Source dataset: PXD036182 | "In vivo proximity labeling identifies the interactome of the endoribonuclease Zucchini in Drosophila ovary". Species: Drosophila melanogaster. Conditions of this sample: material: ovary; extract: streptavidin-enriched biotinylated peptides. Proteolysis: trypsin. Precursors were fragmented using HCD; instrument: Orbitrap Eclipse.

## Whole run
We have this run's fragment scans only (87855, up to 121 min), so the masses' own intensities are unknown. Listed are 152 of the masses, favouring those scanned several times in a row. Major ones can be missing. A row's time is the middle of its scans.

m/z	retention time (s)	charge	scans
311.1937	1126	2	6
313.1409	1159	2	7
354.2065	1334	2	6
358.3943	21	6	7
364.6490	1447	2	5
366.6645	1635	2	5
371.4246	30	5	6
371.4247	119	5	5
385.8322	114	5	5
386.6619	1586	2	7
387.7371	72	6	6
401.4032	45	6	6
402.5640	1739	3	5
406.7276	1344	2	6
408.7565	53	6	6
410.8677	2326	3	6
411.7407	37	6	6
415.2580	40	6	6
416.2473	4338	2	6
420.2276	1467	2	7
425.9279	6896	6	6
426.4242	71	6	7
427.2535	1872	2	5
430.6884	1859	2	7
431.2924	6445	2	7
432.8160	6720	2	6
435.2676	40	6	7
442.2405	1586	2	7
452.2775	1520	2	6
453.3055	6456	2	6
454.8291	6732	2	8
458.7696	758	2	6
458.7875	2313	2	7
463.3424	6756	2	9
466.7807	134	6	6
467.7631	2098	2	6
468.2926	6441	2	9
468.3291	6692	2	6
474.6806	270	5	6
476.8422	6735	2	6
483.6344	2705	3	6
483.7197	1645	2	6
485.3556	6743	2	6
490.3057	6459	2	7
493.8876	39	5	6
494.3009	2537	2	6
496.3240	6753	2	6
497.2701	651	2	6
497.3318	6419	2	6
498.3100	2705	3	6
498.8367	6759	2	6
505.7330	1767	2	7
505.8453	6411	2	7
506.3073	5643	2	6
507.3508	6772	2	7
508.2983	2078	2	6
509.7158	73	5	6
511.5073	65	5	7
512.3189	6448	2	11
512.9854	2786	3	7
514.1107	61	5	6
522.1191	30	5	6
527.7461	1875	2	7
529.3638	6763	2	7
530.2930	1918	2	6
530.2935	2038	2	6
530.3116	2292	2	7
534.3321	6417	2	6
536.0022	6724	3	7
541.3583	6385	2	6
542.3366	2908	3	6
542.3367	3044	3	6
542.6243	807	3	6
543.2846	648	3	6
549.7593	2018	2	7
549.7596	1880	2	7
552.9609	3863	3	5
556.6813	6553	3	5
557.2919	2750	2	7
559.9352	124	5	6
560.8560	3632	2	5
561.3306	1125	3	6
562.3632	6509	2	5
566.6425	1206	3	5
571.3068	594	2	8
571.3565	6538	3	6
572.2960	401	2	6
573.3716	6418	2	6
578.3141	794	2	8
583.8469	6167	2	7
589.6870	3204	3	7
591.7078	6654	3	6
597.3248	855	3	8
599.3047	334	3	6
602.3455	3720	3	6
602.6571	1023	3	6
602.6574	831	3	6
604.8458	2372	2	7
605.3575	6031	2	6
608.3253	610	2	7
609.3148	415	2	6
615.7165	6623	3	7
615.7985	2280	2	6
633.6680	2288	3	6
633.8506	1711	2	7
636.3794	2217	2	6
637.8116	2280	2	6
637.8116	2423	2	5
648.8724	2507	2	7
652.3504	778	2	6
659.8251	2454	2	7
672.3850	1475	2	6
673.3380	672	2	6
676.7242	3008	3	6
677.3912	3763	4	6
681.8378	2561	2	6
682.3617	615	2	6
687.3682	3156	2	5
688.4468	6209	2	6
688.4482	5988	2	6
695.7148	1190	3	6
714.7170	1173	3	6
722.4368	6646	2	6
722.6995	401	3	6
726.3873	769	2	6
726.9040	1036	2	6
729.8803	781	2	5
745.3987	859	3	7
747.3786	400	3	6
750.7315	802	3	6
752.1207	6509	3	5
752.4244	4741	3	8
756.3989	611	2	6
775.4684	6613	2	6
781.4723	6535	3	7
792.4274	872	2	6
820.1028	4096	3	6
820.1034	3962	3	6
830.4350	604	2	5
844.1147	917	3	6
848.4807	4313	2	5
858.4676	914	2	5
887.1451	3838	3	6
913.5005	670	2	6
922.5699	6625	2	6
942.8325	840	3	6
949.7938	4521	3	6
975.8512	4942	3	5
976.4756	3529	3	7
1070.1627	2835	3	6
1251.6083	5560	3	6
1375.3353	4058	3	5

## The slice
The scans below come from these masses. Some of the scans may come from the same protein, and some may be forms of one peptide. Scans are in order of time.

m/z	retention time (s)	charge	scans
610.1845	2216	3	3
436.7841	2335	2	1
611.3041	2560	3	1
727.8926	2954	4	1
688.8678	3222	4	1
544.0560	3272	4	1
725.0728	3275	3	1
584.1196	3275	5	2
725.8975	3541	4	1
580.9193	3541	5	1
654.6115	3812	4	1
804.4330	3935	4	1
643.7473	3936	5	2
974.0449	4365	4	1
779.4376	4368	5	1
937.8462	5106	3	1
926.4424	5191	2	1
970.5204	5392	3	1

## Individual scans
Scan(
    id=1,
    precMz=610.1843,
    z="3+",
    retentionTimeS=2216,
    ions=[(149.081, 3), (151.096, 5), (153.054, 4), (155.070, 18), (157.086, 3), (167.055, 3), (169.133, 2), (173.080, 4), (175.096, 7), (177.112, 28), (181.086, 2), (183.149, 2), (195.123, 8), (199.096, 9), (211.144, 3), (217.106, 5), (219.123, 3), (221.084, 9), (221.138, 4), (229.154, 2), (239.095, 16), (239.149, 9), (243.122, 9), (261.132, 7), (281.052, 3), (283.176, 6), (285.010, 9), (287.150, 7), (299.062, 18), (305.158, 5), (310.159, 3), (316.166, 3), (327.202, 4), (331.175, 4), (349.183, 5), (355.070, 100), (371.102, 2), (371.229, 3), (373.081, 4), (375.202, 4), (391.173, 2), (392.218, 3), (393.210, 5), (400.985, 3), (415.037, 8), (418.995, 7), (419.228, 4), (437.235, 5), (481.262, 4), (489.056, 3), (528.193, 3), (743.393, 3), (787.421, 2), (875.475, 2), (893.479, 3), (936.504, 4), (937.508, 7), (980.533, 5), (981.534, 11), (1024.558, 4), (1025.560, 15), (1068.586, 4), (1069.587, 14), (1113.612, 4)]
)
Match: no reliable match

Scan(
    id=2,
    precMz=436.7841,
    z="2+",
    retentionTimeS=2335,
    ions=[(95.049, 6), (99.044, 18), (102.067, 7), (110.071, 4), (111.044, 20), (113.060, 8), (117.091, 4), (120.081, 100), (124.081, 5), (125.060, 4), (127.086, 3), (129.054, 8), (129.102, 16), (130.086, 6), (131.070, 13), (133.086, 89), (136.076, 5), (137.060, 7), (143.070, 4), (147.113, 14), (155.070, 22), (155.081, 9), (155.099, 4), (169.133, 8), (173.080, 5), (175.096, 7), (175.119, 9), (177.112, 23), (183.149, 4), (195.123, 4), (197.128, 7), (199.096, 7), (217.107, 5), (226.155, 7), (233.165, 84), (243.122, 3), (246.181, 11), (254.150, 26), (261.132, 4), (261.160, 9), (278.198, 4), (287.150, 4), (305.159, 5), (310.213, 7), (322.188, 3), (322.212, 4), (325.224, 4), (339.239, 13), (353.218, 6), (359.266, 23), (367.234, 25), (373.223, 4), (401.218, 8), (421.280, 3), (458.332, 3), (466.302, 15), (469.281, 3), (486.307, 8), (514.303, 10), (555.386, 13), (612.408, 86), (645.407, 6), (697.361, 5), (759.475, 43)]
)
Match: LFGPVLVK
Posterior probability: 99%
Fragment ions: 147.113 is y1, 246.181 is y2, 359.266 is y3, 458.332 is y4, 555.386 is y5, 278.198 is y5(2+), 612.408 is y6, 759.475 is y7, 261.160 is b2, 514.303 is b5, 129.102 is y1-H2O, 130.086 is y1-NH3, 233.165 is a2, 486.307 is a5, 127.086 is internal-GP-CO, 155.081 is internal-GP, 169.133 is internal-PV-CO, 197.128 is internal-PV, 254.150 is internal-GPV, 310.213 is internal-PVL, 367.234 is internal-GPVL, 401.218 is internal-FGPV, 120.081 is immonium F

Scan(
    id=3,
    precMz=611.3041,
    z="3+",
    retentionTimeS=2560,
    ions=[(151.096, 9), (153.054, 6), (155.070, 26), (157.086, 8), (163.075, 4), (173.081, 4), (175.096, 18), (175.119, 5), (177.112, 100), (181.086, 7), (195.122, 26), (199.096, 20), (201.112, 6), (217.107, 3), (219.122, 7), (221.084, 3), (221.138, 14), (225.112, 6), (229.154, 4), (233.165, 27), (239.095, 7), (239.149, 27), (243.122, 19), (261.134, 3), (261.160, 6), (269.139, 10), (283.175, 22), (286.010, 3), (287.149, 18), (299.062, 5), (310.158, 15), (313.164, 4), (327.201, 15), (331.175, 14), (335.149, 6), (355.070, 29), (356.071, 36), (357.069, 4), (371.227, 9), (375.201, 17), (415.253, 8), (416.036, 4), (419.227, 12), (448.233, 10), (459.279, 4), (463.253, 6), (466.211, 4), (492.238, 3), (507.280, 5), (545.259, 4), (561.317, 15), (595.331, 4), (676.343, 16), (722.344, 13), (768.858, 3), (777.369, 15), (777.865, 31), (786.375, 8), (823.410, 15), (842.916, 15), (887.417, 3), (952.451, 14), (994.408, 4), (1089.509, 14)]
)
Match: FLQK[Biotin]HEFDLIC[Carbamidomethyl]R
Posterior probability: 90%
Fragment ions: 175.119 is y1, 335.149 is y2, 448.233 is y3, 561.317 is y4, 676.343 is y5, 823.410 is y6, 952.451 is y7, 1089.509 is y8, 545.259 is y8(2+), 722.344 is y9(2+), 786.375 is y10(2+), 842.916 is y11(2+), 261.160 is b2, 777.369 is y10-H2O(2+), 777.865 is y10-NH3(2+), 233.165 is a2

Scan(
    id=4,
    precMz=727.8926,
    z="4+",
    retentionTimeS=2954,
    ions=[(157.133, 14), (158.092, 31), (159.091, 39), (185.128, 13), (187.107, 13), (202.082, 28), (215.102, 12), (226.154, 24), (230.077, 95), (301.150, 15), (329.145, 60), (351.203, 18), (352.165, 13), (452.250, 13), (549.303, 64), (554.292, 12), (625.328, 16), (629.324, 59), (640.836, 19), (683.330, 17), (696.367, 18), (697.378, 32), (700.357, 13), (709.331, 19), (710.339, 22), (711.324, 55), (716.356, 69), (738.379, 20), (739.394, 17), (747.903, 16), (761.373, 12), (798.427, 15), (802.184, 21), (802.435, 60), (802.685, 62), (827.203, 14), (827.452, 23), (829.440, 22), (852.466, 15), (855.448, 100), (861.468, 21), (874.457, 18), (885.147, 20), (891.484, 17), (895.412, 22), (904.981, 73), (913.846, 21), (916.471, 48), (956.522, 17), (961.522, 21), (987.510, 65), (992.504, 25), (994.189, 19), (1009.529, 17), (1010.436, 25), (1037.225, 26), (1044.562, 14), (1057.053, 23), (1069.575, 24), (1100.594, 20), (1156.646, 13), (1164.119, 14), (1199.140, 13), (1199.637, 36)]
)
Match: RLSQKHMVNWITTNVLASISPQQEK
Posterior probability: 90%
Fragment ions: 629.324 is y5, 716.356 is y6, 829.440 is y7, 916.471 is y8, 987.510 is y9, 1100.594 is y10, 640.836 is b10(2+), 697.378 is b11(2+), 747.903 is b12(2+), 798.427 is b13(2+), 855.448 is b14(2+), 904.981 is b15(2+), 961.522 is b16(2+), 739.394 is b12-NH3(2+), 159.091 is immonium W

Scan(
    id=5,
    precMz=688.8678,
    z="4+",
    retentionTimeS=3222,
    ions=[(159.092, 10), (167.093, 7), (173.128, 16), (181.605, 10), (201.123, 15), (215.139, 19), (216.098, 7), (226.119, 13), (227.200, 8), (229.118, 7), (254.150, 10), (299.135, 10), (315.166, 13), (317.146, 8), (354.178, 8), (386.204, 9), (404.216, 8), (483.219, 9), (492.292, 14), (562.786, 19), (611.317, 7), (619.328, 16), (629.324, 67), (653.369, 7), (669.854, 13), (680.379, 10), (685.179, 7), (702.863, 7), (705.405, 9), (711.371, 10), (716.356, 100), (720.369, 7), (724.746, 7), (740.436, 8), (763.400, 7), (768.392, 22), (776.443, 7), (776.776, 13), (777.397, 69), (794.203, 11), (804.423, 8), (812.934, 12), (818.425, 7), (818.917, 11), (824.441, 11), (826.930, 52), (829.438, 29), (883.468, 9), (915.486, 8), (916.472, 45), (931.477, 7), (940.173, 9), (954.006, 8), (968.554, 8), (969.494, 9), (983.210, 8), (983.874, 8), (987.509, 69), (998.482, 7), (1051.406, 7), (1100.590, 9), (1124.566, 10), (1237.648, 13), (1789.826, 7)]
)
Compared with scan 4, this peptide measures about 156.10 Da lighter. Shared peaks include that scan's y5, y6, y7, y8, y9 and y10. Shifted by that mass, divided by the ion's charge: that scan's b10(2+) to 562.786 (b9(2+) here), b11(2+) to 619.328 (b10(2+) here), b12(2+) to 669.854 (b11(2+) here), b13(2+) to 720.369 (b12(2+) here), b14(2+) to 777.397 (b13(2+) here).
Match: LSQKHMVNWITTNVLASISPQQEK
Posterior probability: 99%
Fragment ions: 404.216 is y3, 629.324 is y5, 315.166 is y5(2+), 716.356 is y6, 829.438 is y7, 916.472 is y8, 987.509 is y9, 1100.590 is y10, 201.123 is b2, 824.441 is b7, 1124.566 is b9, 562.786 is b9(2+), 1237.648 is b10, 619.328 is b10(2+), 669.854 is b11(2+), 720.369 is b12(2+), 777.397 is b13(2+), 826.930 is b14(2+), 883.468 is b15(2+), 386.204 is y3-H2O, 611.317 is y5-H2O, 969.494 is y9-H2O, 711.371 is b12-H2O(2+), 768.392 is b13-H2O(2+), 818.425 is b14-NH3(2+), 173.128 is a2, 215.139 is internal-IT, 216.098 is internal-SQ, 226.119 is internal-PQ, 299.135 is internal-TTN-H2O, 317.146 is internal-TTN, 354.178 is internal-PQQ, 483.219 is internal-PQQE, 159.092 is immonium W

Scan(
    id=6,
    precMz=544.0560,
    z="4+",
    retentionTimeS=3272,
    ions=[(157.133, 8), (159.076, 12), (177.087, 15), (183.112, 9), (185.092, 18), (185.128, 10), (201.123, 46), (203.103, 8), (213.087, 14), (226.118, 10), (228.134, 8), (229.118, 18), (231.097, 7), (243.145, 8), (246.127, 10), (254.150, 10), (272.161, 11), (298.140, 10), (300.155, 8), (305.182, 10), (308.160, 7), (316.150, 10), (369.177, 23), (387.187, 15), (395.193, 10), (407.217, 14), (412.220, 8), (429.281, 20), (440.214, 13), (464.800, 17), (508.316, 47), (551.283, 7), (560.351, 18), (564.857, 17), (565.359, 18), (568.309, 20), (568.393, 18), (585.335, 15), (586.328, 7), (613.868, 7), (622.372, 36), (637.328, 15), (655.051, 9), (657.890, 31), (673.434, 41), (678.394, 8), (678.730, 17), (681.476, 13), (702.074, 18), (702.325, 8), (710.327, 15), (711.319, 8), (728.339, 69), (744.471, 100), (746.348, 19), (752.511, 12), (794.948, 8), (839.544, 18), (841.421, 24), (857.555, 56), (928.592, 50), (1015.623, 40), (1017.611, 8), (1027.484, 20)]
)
Match: ETLNKC[Carbamidomethyl]IADLSALALRVKSA
Posterior probability: 99%
Fragment ions: 177.087 is y2, 305.182 is y3, 560.351 is y5, 673.434 is y6, 744.471 is y7, 857.555 is y8, 429.281 is y8(2+), 928.592 is y9, 464.800 is y9(2+), 1015.623 is y10, 508.316 is y10(2+), 564.857 is y11(2+), 622.372 is y12(2+), 657.890 is y13(2+), 231.097 is b2, 746.348 is b6, 159.076 is y2-H2O, 839.544 is y8-H2O, 213.087 is b2-H2O, 440.214 is b4-H2O, 568.309 is b5-H2O, 728.339 is b6-H2O, 841.421 is b7-H2O, 1027.484 is b9-H2O, 203.103 is a2, 157.133 is internal-IA-CO, 183.112 is internal-LS-H2O, 185.128 is internal-IA, 201.123 is internal-LS, 228.134 is internal-LN, 229.118 is internal-DL, 243.145 is internal-NK, 254.150 is internal-LSA-H2O, 272.161 is internal-LSA, 298.140 is internal-DLS-H2O, 300.155 is internal-IAD, 316.150 is internal-DLS, 387.187 is internal-ADLS, 565.359 is y11(2+) isotope

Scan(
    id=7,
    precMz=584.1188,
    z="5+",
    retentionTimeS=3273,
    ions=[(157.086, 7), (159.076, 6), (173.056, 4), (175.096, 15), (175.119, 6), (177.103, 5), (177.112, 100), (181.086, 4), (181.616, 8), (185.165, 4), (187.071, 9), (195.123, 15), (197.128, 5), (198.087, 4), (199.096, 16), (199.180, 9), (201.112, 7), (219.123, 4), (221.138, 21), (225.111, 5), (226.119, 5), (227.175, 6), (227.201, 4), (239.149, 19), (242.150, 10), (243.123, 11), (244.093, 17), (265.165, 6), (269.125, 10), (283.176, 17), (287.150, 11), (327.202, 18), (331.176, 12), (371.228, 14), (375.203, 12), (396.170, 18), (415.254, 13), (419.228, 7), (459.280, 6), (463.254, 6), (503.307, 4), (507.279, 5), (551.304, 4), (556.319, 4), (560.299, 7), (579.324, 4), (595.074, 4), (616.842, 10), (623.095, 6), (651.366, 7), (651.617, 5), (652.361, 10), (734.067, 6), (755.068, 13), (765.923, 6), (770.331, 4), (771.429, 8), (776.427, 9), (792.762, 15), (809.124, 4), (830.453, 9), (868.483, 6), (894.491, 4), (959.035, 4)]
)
Match: ADGALLLM[Oxidation]EAKKENIALQLEAAFRER
Posterior probability: 99%
Fragment ions: 175.119 is y1, 375.203 is y6(2+), 560.299 is y9(2+), 616.842 is y10(2+), 652.361 is y11(2+), 765.923 is y13(2+), 894.491 is y15(2+), 755.068 is y19(3+), 792.762 is y20(3+), 187.071 is b2, 244.093 is b3, 159.076 is a2, 242.150 is internal-GAL

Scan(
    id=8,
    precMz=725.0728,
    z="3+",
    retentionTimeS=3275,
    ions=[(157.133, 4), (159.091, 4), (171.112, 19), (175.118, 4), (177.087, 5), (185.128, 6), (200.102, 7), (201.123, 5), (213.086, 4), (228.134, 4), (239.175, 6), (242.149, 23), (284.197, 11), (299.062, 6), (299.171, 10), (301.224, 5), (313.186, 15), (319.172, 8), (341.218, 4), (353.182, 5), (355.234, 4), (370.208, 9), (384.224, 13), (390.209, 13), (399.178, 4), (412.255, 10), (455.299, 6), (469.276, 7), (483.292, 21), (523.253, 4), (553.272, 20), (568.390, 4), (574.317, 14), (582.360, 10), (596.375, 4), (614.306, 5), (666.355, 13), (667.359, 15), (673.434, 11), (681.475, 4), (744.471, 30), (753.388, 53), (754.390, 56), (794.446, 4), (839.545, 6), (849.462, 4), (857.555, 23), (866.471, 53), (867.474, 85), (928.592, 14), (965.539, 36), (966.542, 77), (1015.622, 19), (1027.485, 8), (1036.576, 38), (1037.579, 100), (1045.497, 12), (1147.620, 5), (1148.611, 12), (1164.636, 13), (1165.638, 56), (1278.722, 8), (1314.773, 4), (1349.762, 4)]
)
Same neutral mass as scan 6, in a different charge state and at about the same time. The peaks in common include that scan's y2, y6, y7, y8, y9 and y10.
Match: ETLNKC[Carbamidomethyl]IADLSALALRVKSA
Posterior probability: 90%
Fragment ions: 177.087 is y2, 673.434 is y6, 744.471 is y7, 857.555 is y8, 928.592 is y9, 1015.622 is y10, 1314.773 is y13, 794.446 is y15(2+), 1045.497 is b9, 523.253 is b9(2+), 839.545 is y8-H2O, 213.086 is b2-H2O, 1027.485 is b9-H2O, 614.306 is b11-H2O(2+)

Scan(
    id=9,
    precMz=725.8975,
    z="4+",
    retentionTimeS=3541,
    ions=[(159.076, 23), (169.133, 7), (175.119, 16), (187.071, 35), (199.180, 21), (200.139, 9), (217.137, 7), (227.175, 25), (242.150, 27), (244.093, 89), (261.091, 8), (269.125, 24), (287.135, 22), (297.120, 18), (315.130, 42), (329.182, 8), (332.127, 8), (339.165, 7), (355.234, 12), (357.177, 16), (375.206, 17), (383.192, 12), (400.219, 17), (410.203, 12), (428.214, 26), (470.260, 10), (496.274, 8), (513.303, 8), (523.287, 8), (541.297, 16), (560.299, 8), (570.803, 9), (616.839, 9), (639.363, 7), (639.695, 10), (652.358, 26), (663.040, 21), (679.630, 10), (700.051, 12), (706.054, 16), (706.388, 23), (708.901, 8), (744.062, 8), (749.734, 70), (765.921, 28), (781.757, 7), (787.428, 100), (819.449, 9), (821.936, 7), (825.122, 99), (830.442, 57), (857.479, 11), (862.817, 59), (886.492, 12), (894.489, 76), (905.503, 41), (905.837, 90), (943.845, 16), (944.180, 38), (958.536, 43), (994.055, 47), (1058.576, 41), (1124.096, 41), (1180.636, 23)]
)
Compared with scan 7, the neutral mass is about 16.00 Da lighter. Shared peaks include that scan's b3, y1, y6(2+), y9(2+), y10(2+), y11(2+), y13(2+) and y15(2+). Moved by the same mass, divided by the ion's charge: that scan's y19(3+) to 749.734, y20(3+) to 787.428.
Match: ADGALLLMEAKKENIALQLEAAFRER
Posterior probability: 99%
Fragment ions: 175.119 is y1, 375.206 is y6(2+), 496.274 is y8(2+), 560.299 is y9(2+), 616.839 is y10(2+), 652.358 is y11(2+), 708.901 is y12(2+), 765.921 is y13(2+), 830.442 is y14(2+), 894.489 is y15(2+), 958.536 is y16(2+), 639.363 is y16(3+), 994.055 is y17(2+), 663.040 is y17(3+), 1058.576 is y18(2+), 706.054 is y18(3+), 1124.096 is y19(2+), 749.734 is y19(3+), 1180.636 is y20(2+), 787.428 is y20(3+), 825.122 is y21(3+), 862.817 is y22(3+), 886.492 is y23(3+), 905.503 is y24(3+), 943.845 is y25(3+), 187.071 is b2, 244.093 is b3, 315.130 is b4, 428.214 is b5, 541.297 is b6, 287.135 is y2-NH3, 821.936 is y14-NH3(2+), 297.120 is b4-H2O, 410.203 is b5-H2O, 523.287 is b6-H2O, 159.076 is a2, 400.219 is a5, 513.303 is a6, 199.180 is internal-LL-CO, 200.139 is internal-AK, 227.175 is internal-LL, 242.150 is internal-LQ, 261.091 is internal-ME, 329.182 is internal-EAK, 332.127 is internal-MEA, 339.165 is internal-ENI-H2O, 355.234 is internal-LQL, 357.177 is internal-ENI, 639.695 is y16(3+) isotope, 706.388 is y18(3+) isotope, 905.837 is y24(3+) isotope, 944.180 is y25(3+) isotope

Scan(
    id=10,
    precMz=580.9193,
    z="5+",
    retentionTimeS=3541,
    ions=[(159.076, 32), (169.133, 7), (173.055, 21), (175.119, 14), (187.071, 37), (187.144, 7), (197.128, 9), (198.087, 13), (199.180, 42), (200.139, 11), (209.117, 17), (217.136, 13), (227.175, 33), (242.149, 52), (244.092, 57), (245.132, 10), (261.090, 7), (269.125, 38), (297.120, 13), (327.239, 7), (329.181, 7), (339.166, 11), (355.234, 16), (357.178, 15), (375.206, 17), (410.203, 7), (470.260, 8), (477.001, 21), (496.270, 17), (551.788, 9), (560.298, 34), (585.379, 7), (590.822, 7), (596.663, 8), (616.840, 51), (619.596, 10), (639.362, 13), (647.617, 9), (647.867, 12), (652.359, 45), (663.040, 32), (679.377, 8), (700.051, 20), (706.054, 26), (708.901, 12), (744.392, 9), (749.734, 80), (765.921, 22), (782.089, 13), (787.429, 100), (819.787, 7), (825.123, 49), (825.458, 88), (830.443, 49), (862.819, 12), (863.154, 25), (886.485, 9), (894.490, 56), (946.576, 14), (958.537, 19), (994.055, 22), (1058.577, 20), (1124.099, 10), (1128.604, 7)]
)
Same neutral mass as scan 9, at another charge and at about the same time. Shared peaks include scan 9's y17(3+), y18(2+), y18(3+), y19(2+), y19(3+), y20(3+), y21(3+) and y22(3+).
Match: ADGALLLMEAKKENIALQLEAAFRER
Posterior probability: 99%
Fragment ions: 175.119 is y1, 375.206 is y6(2+), 496.270 is y8(2+), 560.298 is y9(2+), 616.840 is y10(2+), 652.359 is y11(2+), 708.901 is y12(2+), 765.921 is y13(2+), 830.443 is y14(2+), 894.490 is y15(2+), 596.663 is y15(3+), 958.537 is y16(2+), 639.362 is y16(3+), 994.055 is y17(2+), 663.040 is y17(3+), 1058.577 is y18(2+), 706.054 is y18(3+), 1124.099 is y19(2+), 749.734 is y19(3+), 787.429 is y20(3+), 825.123 is y21(3+), 862.819 is y22(3+), 187.071 is b2, 244.092 is b3, 551.788 is y9-NH3(2+), 297.120 is b4-H2O, 410.203 is b5-H2O, 159.076 is a2, 173.055 is internal-DG, 199.180 is internal-LL-CO, 200.139 is internal-AK, 217.136 is internal-LM-CO, 227.175 is internal-LL, 242.149 is internal-LQ, 245.132 is internal-LM, 261.090 is internal-ME, 329.181 is internal-EAK, 339.166 is internal-ENI-H2O, 355.234 is internal-LQL, 357.178 is internal-ENI, 825.458 is y21(3+) isotope, 863.154 is y22(3+) isotope

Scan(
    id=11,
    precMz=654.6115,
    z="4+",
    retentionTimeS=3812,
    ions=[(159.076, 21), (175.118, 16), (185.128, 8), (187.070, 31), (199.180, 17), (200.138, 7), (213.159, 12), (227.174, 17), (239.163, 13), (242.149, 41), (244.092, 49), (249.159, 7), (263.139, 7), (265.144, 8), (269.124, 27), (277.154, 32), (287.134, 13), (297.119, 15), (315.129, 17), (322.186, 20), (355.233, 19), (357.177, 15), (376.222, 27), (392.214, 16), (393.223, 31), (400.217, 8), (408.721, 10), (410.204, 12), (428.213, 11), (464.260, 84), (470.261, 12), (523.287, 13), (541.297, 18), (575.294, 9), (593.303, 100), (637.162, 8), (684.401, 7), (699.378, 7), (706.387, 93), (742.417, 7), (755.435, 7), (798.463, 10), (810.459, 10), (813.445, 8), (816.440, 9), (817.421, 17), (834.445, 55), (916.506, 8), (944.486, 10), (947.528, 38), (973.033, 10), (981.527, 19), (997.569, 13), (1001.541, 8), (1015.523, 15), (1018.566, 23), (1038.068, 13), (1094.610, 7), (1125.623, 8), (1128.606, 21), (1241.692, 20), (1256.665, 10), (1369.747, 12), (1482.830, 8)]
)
Compared with scan 10, this peptide measures about 285.14 Da lighter. The peaks in common include that scan's b2, b3 and y1. Shifted by that mass, divided by the ion's charge: scan 10's y19(2+) to 981.527 (y17(2+) here).
Match: ADGALLLMEAKKENIALQLEAAFR
Posterior probability: 99%
Fragment ions: 175.118 is y1, 322.186 is y2, 393.223 is y3, 464.260 is y4, 593.303 is y5, 706.387 is y6, 834.445 is y7, 947.528 is y8, 1018.566 is y9, 981.527 is y17(2+), 1038.068 is y18(2+), 1094.610 is y19(2+), 810.459 is y22(3+), 187.070 is b2, 244.092 is b3, 315.129 is b4, 428.213 is b5, 541.297 is b6, 1241.692 is b12, 575.294 is y5-H2O, 816.440 is y7-H2O, 817.421 is y7-NH3, 408.721 is y7-H2O(2+), 1001.541 is y9-NH3, 297.119 is b4-H2O, 410.204 is b5-H2O, 523.287 is b6-H2O, 159.076 is a2, 287.134 is a4, 400.217 is a5, 185.128 is internal-AL, 199.180 is internal-LL-CO, 200.138 is internal-AK, 227.174 is internal-LL, 242.149 is internal-LQ, 355.233 is internal-LQL, 357.177 is internal-ENI

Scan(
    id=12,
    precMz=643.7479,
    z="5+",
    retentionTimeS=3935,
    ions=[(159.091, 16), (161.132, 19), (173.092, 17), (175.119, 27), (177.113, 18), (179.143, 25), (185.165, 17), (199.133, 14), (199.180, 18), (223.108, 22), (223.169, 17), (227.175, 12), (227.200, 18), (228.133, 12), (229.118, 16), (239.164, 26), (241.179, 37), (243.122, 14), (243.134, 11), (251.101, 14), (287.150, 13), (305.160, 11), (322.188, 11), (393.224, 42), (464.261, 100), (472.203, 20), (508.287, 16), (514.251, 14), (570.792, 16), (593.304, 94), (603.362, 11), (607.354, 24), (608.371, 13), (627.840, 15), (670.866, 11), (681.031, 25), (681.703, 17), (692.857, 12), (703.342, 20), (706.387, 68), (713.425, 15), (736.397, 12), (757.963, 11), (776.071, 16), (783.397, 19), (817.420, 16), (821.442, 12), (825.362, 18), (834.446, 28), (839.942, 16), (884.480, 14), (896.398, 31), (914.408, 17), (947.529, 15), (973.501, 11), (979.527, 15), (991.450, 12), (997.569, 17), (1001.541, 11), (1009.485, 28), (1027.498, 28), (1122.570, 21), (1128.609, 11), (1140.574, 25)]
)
Against scan 11, this peptide measures about 599.29 Da heavier. The peaks in common include scan 11's y1, y2, y3, y4, y5, y6, y7 and y8. Moved by the same mass: scan 11's b4 to 914.408 (b8 here), b5 to 1027.498 (b9 here), b6 to 1140.574 (b10 here).
Match: EQWRADGALLLMEAKKENIALQLEAAFR
Posterior probability: 90%
Fragment ions: 175.119 is y1, 322.188 is y2, 393.224 is y3, 464.261 is y4, 593.304 is y5, 706.387 is y6, 834.446 is y7, 947.529 is y8, 914.408 is b8, 1027.498 is b9, 514.251 is b9(2+), 1140.574 is b10, 570.792 is b10(2+), 692.857 is b12(2+), 305.160 is y2-NH3, 817.420 is y7-NH3, 1001.541 is y9-NH3, 825.362 is b7-H2O, 896.398 is b8-H2O, 1009.485 is b9-H2O, 1122.570 is b10-H2O, 199.180 is internal-LL-CO, 227.175 is internal-LL, 228.133 is internal-NI, 243.134 is internal-LE, 159.091 is immonium W

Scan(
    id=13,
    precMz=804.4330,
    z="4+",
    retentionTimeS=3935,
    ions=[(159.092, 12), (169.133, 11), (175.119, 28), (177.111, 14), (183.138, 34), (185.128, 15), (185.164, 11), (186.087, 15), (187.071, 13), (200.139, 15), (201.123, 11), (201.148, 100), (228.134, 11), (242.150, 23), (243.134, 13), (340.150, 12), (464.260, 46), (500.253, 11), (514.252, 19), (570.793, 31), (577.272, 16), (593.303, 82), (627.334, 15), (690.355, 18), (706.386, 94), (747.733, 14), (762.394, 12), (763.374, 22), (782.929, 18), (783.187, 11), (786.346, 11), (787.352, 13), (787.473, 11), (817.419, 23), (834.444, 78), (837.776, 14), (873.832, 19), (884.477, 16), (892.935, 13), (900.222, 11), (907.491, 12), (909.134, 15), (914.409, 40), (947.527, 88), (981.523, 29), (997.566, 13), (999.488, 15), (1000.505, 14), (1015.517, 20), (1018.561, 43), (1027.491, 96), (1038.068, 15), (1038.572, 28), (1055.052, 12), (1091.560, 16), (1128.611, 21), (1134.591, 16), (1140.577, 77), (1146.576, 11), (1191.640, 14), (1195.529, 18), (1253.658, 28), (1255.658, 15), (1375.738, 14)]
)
The same neutral mass as scan 12, at another charge and at about the same time. Shared peaks include that scan's b10, b10(2+), y1, y4, y5, y6, y7 and y8.
Match: EQWRADGALLLMEAKKENIALQLEAAFR
Posterior probability: 90%
Fragment ions: 175.119 is y1, 464.260 is y4, 593.303 is y5, 706.386 is y6, 834.444 is y7, 947.527 is y8, 1018.561 is y9, 981.523 is y17(2+), 1038.068 is y18(2+), 786.346 is b6, 914.409 is b8, 1027.491 is b9, 514.252 is b9(2+), 1140.577 is b10, 570.793 is b10(2+), 1253.658 is b11, 627.334 is b11(2+), 1134.591 is b20(2+), 817.419 is y7-NH3, 907.491 is y16-NH3(2+), 185.128 is internal-AL, 187.071 is internal-AD, 200.139 is internal-AK, 228.134 is internal-NI, 242.150 is internal-LQ, 243.134 is internal-LE, 159.092 is immonium W, 1038.572 is y18(2+) isotope

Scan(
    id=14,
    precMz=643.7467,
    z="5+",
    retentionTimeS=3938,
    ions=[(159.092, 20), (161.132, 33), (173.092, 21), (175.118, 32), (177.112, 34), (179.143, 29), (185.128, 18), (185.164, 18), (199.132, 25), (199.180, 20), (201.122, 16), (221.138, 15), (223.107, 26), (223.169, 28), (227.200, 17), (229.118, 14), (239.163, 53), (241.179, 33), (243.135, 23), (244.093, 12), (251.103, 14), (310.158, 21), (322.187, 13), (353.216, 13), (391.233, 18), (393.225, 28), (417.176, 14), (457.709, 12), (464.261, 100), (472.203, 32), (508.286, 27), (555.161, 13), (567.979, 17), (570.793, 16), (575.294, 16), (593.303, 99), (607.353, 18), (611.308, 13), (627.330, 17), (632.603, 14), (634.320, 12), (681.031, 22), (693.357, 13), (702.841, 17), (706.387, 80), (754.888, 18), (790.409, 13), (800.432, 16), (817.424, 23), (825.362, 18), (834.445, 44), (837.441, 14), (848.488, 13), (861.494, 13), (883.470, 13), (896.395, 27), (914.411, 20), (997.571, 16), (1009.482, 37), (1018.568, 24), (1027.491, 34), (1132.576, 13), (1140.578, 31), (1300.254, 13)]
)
Same neutral mass as scan 13, at another charge and at about the same time. The peaks in common include that scan's b10(2+), b11(2+), y1, y4, y5, y6, y7 and y9.
Match: EQWRADGALLLMEAKKENIALQLEAAFR
Posterior probability: 90%
Fragment ions: 175.118 is y1, 322.187 is y2, 393.225 is y3, 464.261 is y4, 593.303 is y5, 706.387 is y6, 834.445 is y7, 1018.568 is y9, 914.411 is b8, 457.709 is b8(2+), 1027.491 is b9, 1140.578 is b10, 570.793 is b10(2+), 627.330 is b11(2+), 575.294 is y5-H2O, 817.424 is y7-NH3, 825.362 is b7-H2O, 896.395 is b8-H2O, 1009.482 is b9-H2O, 185.128 is internal-AL, 243.135 is internal-LE, 244.093 is internal-EN, 159.092 is immonium W

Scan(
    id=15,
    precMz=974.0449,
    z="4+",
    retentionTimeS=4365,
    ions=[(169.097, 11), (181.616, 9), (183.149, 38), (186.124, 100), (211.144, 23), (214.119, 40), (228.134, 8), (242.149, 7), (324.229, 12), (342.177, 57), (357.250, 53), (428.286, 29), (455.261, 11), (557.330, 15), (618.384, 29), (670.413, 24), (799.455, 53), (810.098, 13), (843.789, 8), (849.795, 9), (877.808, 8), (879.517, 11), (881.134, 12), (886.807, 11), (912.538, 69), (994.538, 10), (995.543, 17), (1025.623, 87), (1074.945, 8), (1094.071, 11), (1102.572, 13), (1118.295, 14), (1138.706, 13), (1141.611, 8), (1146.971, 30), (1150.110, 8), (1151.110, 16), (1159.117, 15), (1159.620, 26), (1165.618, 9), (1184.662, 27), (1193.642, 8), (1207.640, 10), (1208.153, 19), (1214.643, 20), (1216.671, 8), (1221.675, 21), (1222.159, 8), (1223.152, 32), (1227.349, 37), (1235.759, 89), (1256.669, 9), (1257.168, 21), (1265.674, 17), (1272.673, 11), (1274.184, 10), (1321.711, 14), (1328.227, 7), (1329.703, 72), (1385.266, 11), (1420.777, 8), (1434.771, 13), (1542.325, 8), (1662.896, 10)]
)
Match: NVQLSEGEIRGLC[Carbamidomethyl]LKSREIFLSQPILLELEAPLK
Posterior probability: 90%
Fragment ions: 357.250 is y3, 428.286 is y4, 557.330 is y5, 670.413 is y6, 799.455 is y7, 912.538 is y8, 1025.623 is y9, 1138.706 is y10, 1235.759 is y11, 618.384 is y11(2+), 1074.945 is y28(3+), 1146.971 is y30(3+), 1184.662 is y31(3+), 1227.349 is y32(3+), 214.119 is b2, 342.177 is b3, 455.261 is b4, 1165.618 is b20(2+), 1222.159 is b21(2+), 1265.674 is b22(2+), 1329.703 is b23(2+), 886.807 is b23(3+), 1434.771 is b25(2+), 994.538 is b26(3+), 1256.669 is b22-H2O(2+), 1257.168 is b22-NH3(2+), 186.124 is a2, 169.097 is internal-AP, 183.149 is internal-PI-CO, 211.144 is internal-PI, 228.134 is internal-VQ, 242.149 is internal-QL, 324.229 is internal-PIL

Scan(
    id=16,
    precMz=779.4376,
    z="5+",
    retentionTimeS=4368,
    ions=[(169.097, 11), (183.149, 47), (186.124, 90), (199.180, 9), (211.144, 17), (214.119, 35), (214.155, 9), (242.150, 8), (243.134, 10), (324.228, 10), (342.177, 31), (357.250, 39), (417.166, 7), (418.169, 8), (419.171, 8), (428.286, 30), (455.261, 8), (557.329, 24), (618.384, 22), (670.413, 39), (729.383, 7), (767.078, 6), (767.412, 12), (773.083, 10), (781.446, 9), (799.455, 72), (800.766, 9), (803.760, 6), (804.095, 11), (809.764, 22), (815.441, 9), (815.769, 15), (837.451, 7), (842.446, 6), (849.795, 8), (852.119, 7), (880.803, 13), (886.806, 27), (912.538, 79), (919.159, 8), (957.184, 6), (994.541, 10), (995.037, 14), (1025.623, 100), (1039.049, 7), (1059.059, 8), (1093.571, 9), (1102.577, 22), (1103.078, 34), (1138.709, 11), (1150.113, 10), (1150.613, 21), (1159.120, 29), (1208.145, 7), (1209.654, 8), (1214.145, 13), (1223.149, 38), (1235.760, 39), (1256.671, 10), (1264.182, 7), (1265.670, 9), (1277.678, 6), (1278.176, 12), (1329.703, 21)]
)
The same neutral mass as scan 15, in a different charge state and at about the same time. Recurring here: that scan's y5, y6, y7, y8, y9, y10, y11 and y11(2+).
Match: NVQLSEGEIRGLC[Carbamidomethyl]LKSREIFLSQPILLELEAPLK
Posterior probability: 90%
Fragment ions: 357.250 is y3, 428.286 is y4, 557.329 is y5, 670.413 is y6, 799.455 is y7, 912.538 is y8, 1025.623 is y9, 1138.709 is y10, 1235.760 is y11, 618.384 is y11(2+), 214.119 is b2, 342.177 is b3, 455.261 is b4, 1265.670 is b22(2+), 1329.703 is b23(2+), 886.806 is b23(3+), 919.159 is b24(3+), 994.541 is b26(3+), 781.446 is y7-H2O, 1256.671 is b22-H2O(2+), 186.124 is a2, 169.097 is internal-AP, 183.149 is internal-PI-CO, 211.144 is internal-PI, 214.155 is internal-QL-CO, 242.150 is internal-QL, 243.134 is internal-EI, 324.228 is internal-PIL

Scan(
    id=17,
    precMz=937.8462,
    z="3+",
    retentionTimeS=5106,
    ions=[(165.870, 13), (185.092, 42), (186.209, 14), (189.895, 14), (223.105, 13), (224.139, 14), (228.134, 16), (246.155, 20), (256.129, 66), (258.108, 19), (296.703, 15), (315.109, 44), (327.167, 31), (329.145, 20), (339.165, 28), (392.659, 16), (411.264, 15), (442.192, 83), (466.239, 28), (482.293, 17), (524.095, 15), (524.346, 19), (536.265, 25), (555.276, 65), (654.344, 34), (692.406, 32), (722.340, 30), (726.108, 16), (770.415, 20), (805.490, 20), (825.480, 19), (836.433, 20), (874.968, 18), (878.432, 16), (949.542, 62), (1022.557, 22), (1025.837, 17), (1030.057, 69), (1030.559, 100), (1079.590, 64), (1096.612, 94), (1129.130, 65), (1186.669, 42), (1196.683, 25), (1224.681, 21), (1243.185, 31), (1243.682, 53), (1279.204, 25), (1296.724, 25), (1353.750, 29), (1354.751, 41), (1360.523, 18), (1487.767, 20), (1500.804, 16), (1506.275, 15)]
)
Match: [Acetyl]-AAAADLVVPTLAIRSSVAVELWSSAGSK
Posterior probability: 90%
Fragment ions: 536.265 is y6, 722.340 is y7, 1030.057 is y20(2+), 1079.590 is y21(2+), 1129.130 is y22(2+), 1243.185 is y24(2+), 185.092 is b2, 256.129 is b3, 327.167 is b4, 442.192 is b5, 555.276 is b6, 654.344 is b7, 228.134 is a3, 258.108 is internal-AAD, 329.145 is internal-AAAD, 1030.559 is y20(2+) isotope, 1243.682 is y24(2+) isotope

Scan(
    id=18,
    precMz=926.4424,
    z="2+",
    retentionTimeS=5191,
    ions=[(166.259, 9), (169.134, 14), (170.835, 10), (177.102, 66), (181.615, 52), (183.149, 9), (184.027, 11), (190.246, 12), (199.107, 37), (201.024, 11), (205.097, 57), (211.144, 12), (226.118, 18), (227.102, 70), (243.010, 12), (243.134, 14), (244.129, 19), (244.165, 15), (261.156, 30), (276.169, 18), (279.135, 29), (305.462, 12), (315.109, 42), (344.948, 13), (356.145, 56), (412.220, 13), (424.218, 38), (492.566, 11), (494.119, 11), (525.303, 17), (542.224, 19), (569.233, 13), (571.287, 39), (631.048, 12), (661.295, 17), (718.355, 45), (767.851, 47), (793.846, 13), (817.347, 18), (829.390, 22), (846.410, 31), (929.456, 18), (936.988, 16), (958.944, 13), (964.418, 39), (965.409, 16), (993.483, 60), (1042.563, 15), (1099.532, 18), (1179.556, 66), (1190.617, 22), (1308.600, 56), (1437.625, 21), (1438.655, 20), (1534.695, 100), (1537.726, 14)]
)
Match: GFLPEEWFQFFYNK
Posterior probability: 99%
Fragment ions: 261.156 is y2, 424.218 is y3, 571.287 is y4, 718.355 is y5, 846.410 is y6, 993.483 is y7, 1179.556 is y8, 1308.600 is y9, 1534.695 is y11, 767.851 is y11(2+), 205.097 is b2, 244.129 is y2-NH3, 829.390 is y6-NH3, 177.102 is a2, 183.149 is internal-LP-CO, 199.107 is internal-PE-CO, 211.144 is internal-LP, 227.102 is internal-PE, 356.145 is internal-PEE, 542.224 is internal-PEEW, 817.347 is internal-PEEWFQ

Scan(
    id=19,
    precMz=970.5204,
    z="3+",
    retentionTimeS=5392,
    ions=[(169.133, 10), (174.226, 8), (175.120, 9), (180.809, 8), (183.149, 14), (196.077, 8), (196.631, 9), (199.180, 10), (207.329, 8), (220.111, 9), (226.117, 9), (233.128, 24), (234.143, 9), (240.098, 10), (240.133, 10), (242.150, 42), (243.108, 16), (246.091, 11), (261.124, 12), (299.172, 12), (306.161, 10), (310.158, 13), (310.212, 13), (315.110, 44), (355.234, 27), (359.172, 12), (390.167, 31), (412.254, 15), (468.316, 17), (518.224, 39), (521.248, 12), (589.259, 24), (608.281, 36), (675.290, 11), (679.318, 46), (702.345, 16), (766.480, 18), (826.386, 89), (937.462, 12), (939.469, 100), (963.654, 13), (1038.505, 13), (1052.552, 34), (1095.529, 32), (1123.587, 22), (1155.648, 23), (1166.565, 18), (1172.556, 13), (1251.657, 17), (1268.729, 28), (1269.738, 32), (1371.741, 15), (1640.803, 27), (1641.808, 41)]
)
Match: LQILGQIFNQLPYEQAIIFASSQMR picked at isotope +1
Posterior probability: 99%
Fragment ions: 175.120 is y1, 306.161 is y2, 521.248 is y4, 608.281 is y5, 679.318 is y6, 826.386 is y7, 939.469 is y8, 1052.552 is y9, 1123.587 is y10, 1251.657 is y11, 1640.803 is y14, 242.150 is b2, 355.234 is b3, 468.316 is b4, 766.480 is b7, 1155.648 is b10, 1268.729 is b11, 233.128 is internal-PY-CO, 243.108 is internal-NQ, 261.124 is internal-PY, 299.172 is internal-LGQ, 390.167 is internal-PYE, 412.254 is internal-QILG, 518.224 is internal-PYEQ, 589.259 is internal-PYEQA, 702.345 is internal-PYEQAI, 1269.738 is b11 isotope, 1641.808 is y14 isotope

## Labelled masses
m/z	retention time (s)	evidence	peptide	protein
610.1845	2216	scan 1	unknown	-
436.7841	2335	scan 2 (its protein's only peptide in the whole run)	LFGPVLVK	Pfdn6 (rests on one peptide)
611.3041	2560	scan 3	FLQK[Biotin]HEFDLIC[Carbamidomethyl]R	Pp1-87B (or a close relative)
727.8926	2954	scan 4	RLSQKHMVNWITTNVLASISPQQEK	ATPsynB
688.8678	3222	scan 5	LSQKHMVNWITTNVLASISPQQEK	ATPsynB
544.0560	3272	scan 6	ETLNKC[Carbamidomethyl]IADLSALALRVKSA	ATPsynB
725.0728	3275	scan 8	ETLNKC[Carbamidomethyl]IADLSALALRVKSA	ATPsynB
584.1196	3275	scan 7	ADGALLLM[Oxidation]EAKKENIALQLEAAFRER	ATPsynB
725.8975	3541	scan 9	ADGALLLMEAKKENIALQLEAAFRER	ATPsynB
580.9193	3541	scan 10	ADGALLLMEAKKENIALQLEAAFRER	ATPsynB
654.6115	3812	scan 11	ADGALLLMEAKKENIALQLEAAFR	ATPsynB
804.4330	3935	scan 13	EQWRADGALLLMEAKKENIALQLEAAFR	ATPsynB
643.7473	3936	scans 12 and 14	EQWRADGALLLMEAKKENIALQLEAAFR	ATPsynB
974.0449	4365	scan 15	NVQLSEGEIRGLC[Carbamidomethyl]LKSREIFLSQPILLELEAPLK	Pp1-87B
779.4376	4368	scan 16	NVQLSEGEIRGLC[Carbamidomethyl]LKSREIFLSQPILLELEAPLK	Pp1-87B
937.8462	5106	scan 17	[Acetyl]-AAAADLVVPTLAIRSSVAVELWSSAGSK	eIF2A
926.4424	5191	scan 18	GFLPEEWFQFFYNK	ATPsynB
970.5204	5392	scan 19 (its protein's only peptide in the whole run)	LQILGQIFNQLPYEQAIIFASSQMR picked at isotope +1	Gem3 (rests on one peptide)

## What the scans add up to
- Scans 3, 15 and 16: 2 peptides of Serine/threonine-protein phosphatase alpha-2 isoform (Pp1-87B, P12982). These scans cover residues 25-58 and 233-244 of its 302 residues. 1 of the peptides could also come from a close relative.
- Scans 4, 5, 6, 7, 8, 9, 10, 11, 12, 13, 14 and 18: 7 peptides of ATP synthase subunit b, mitochondrial (ATPsynB, Q94516). These scans cover residues 47-60, 146-175 and 199-243 of its 243 residues.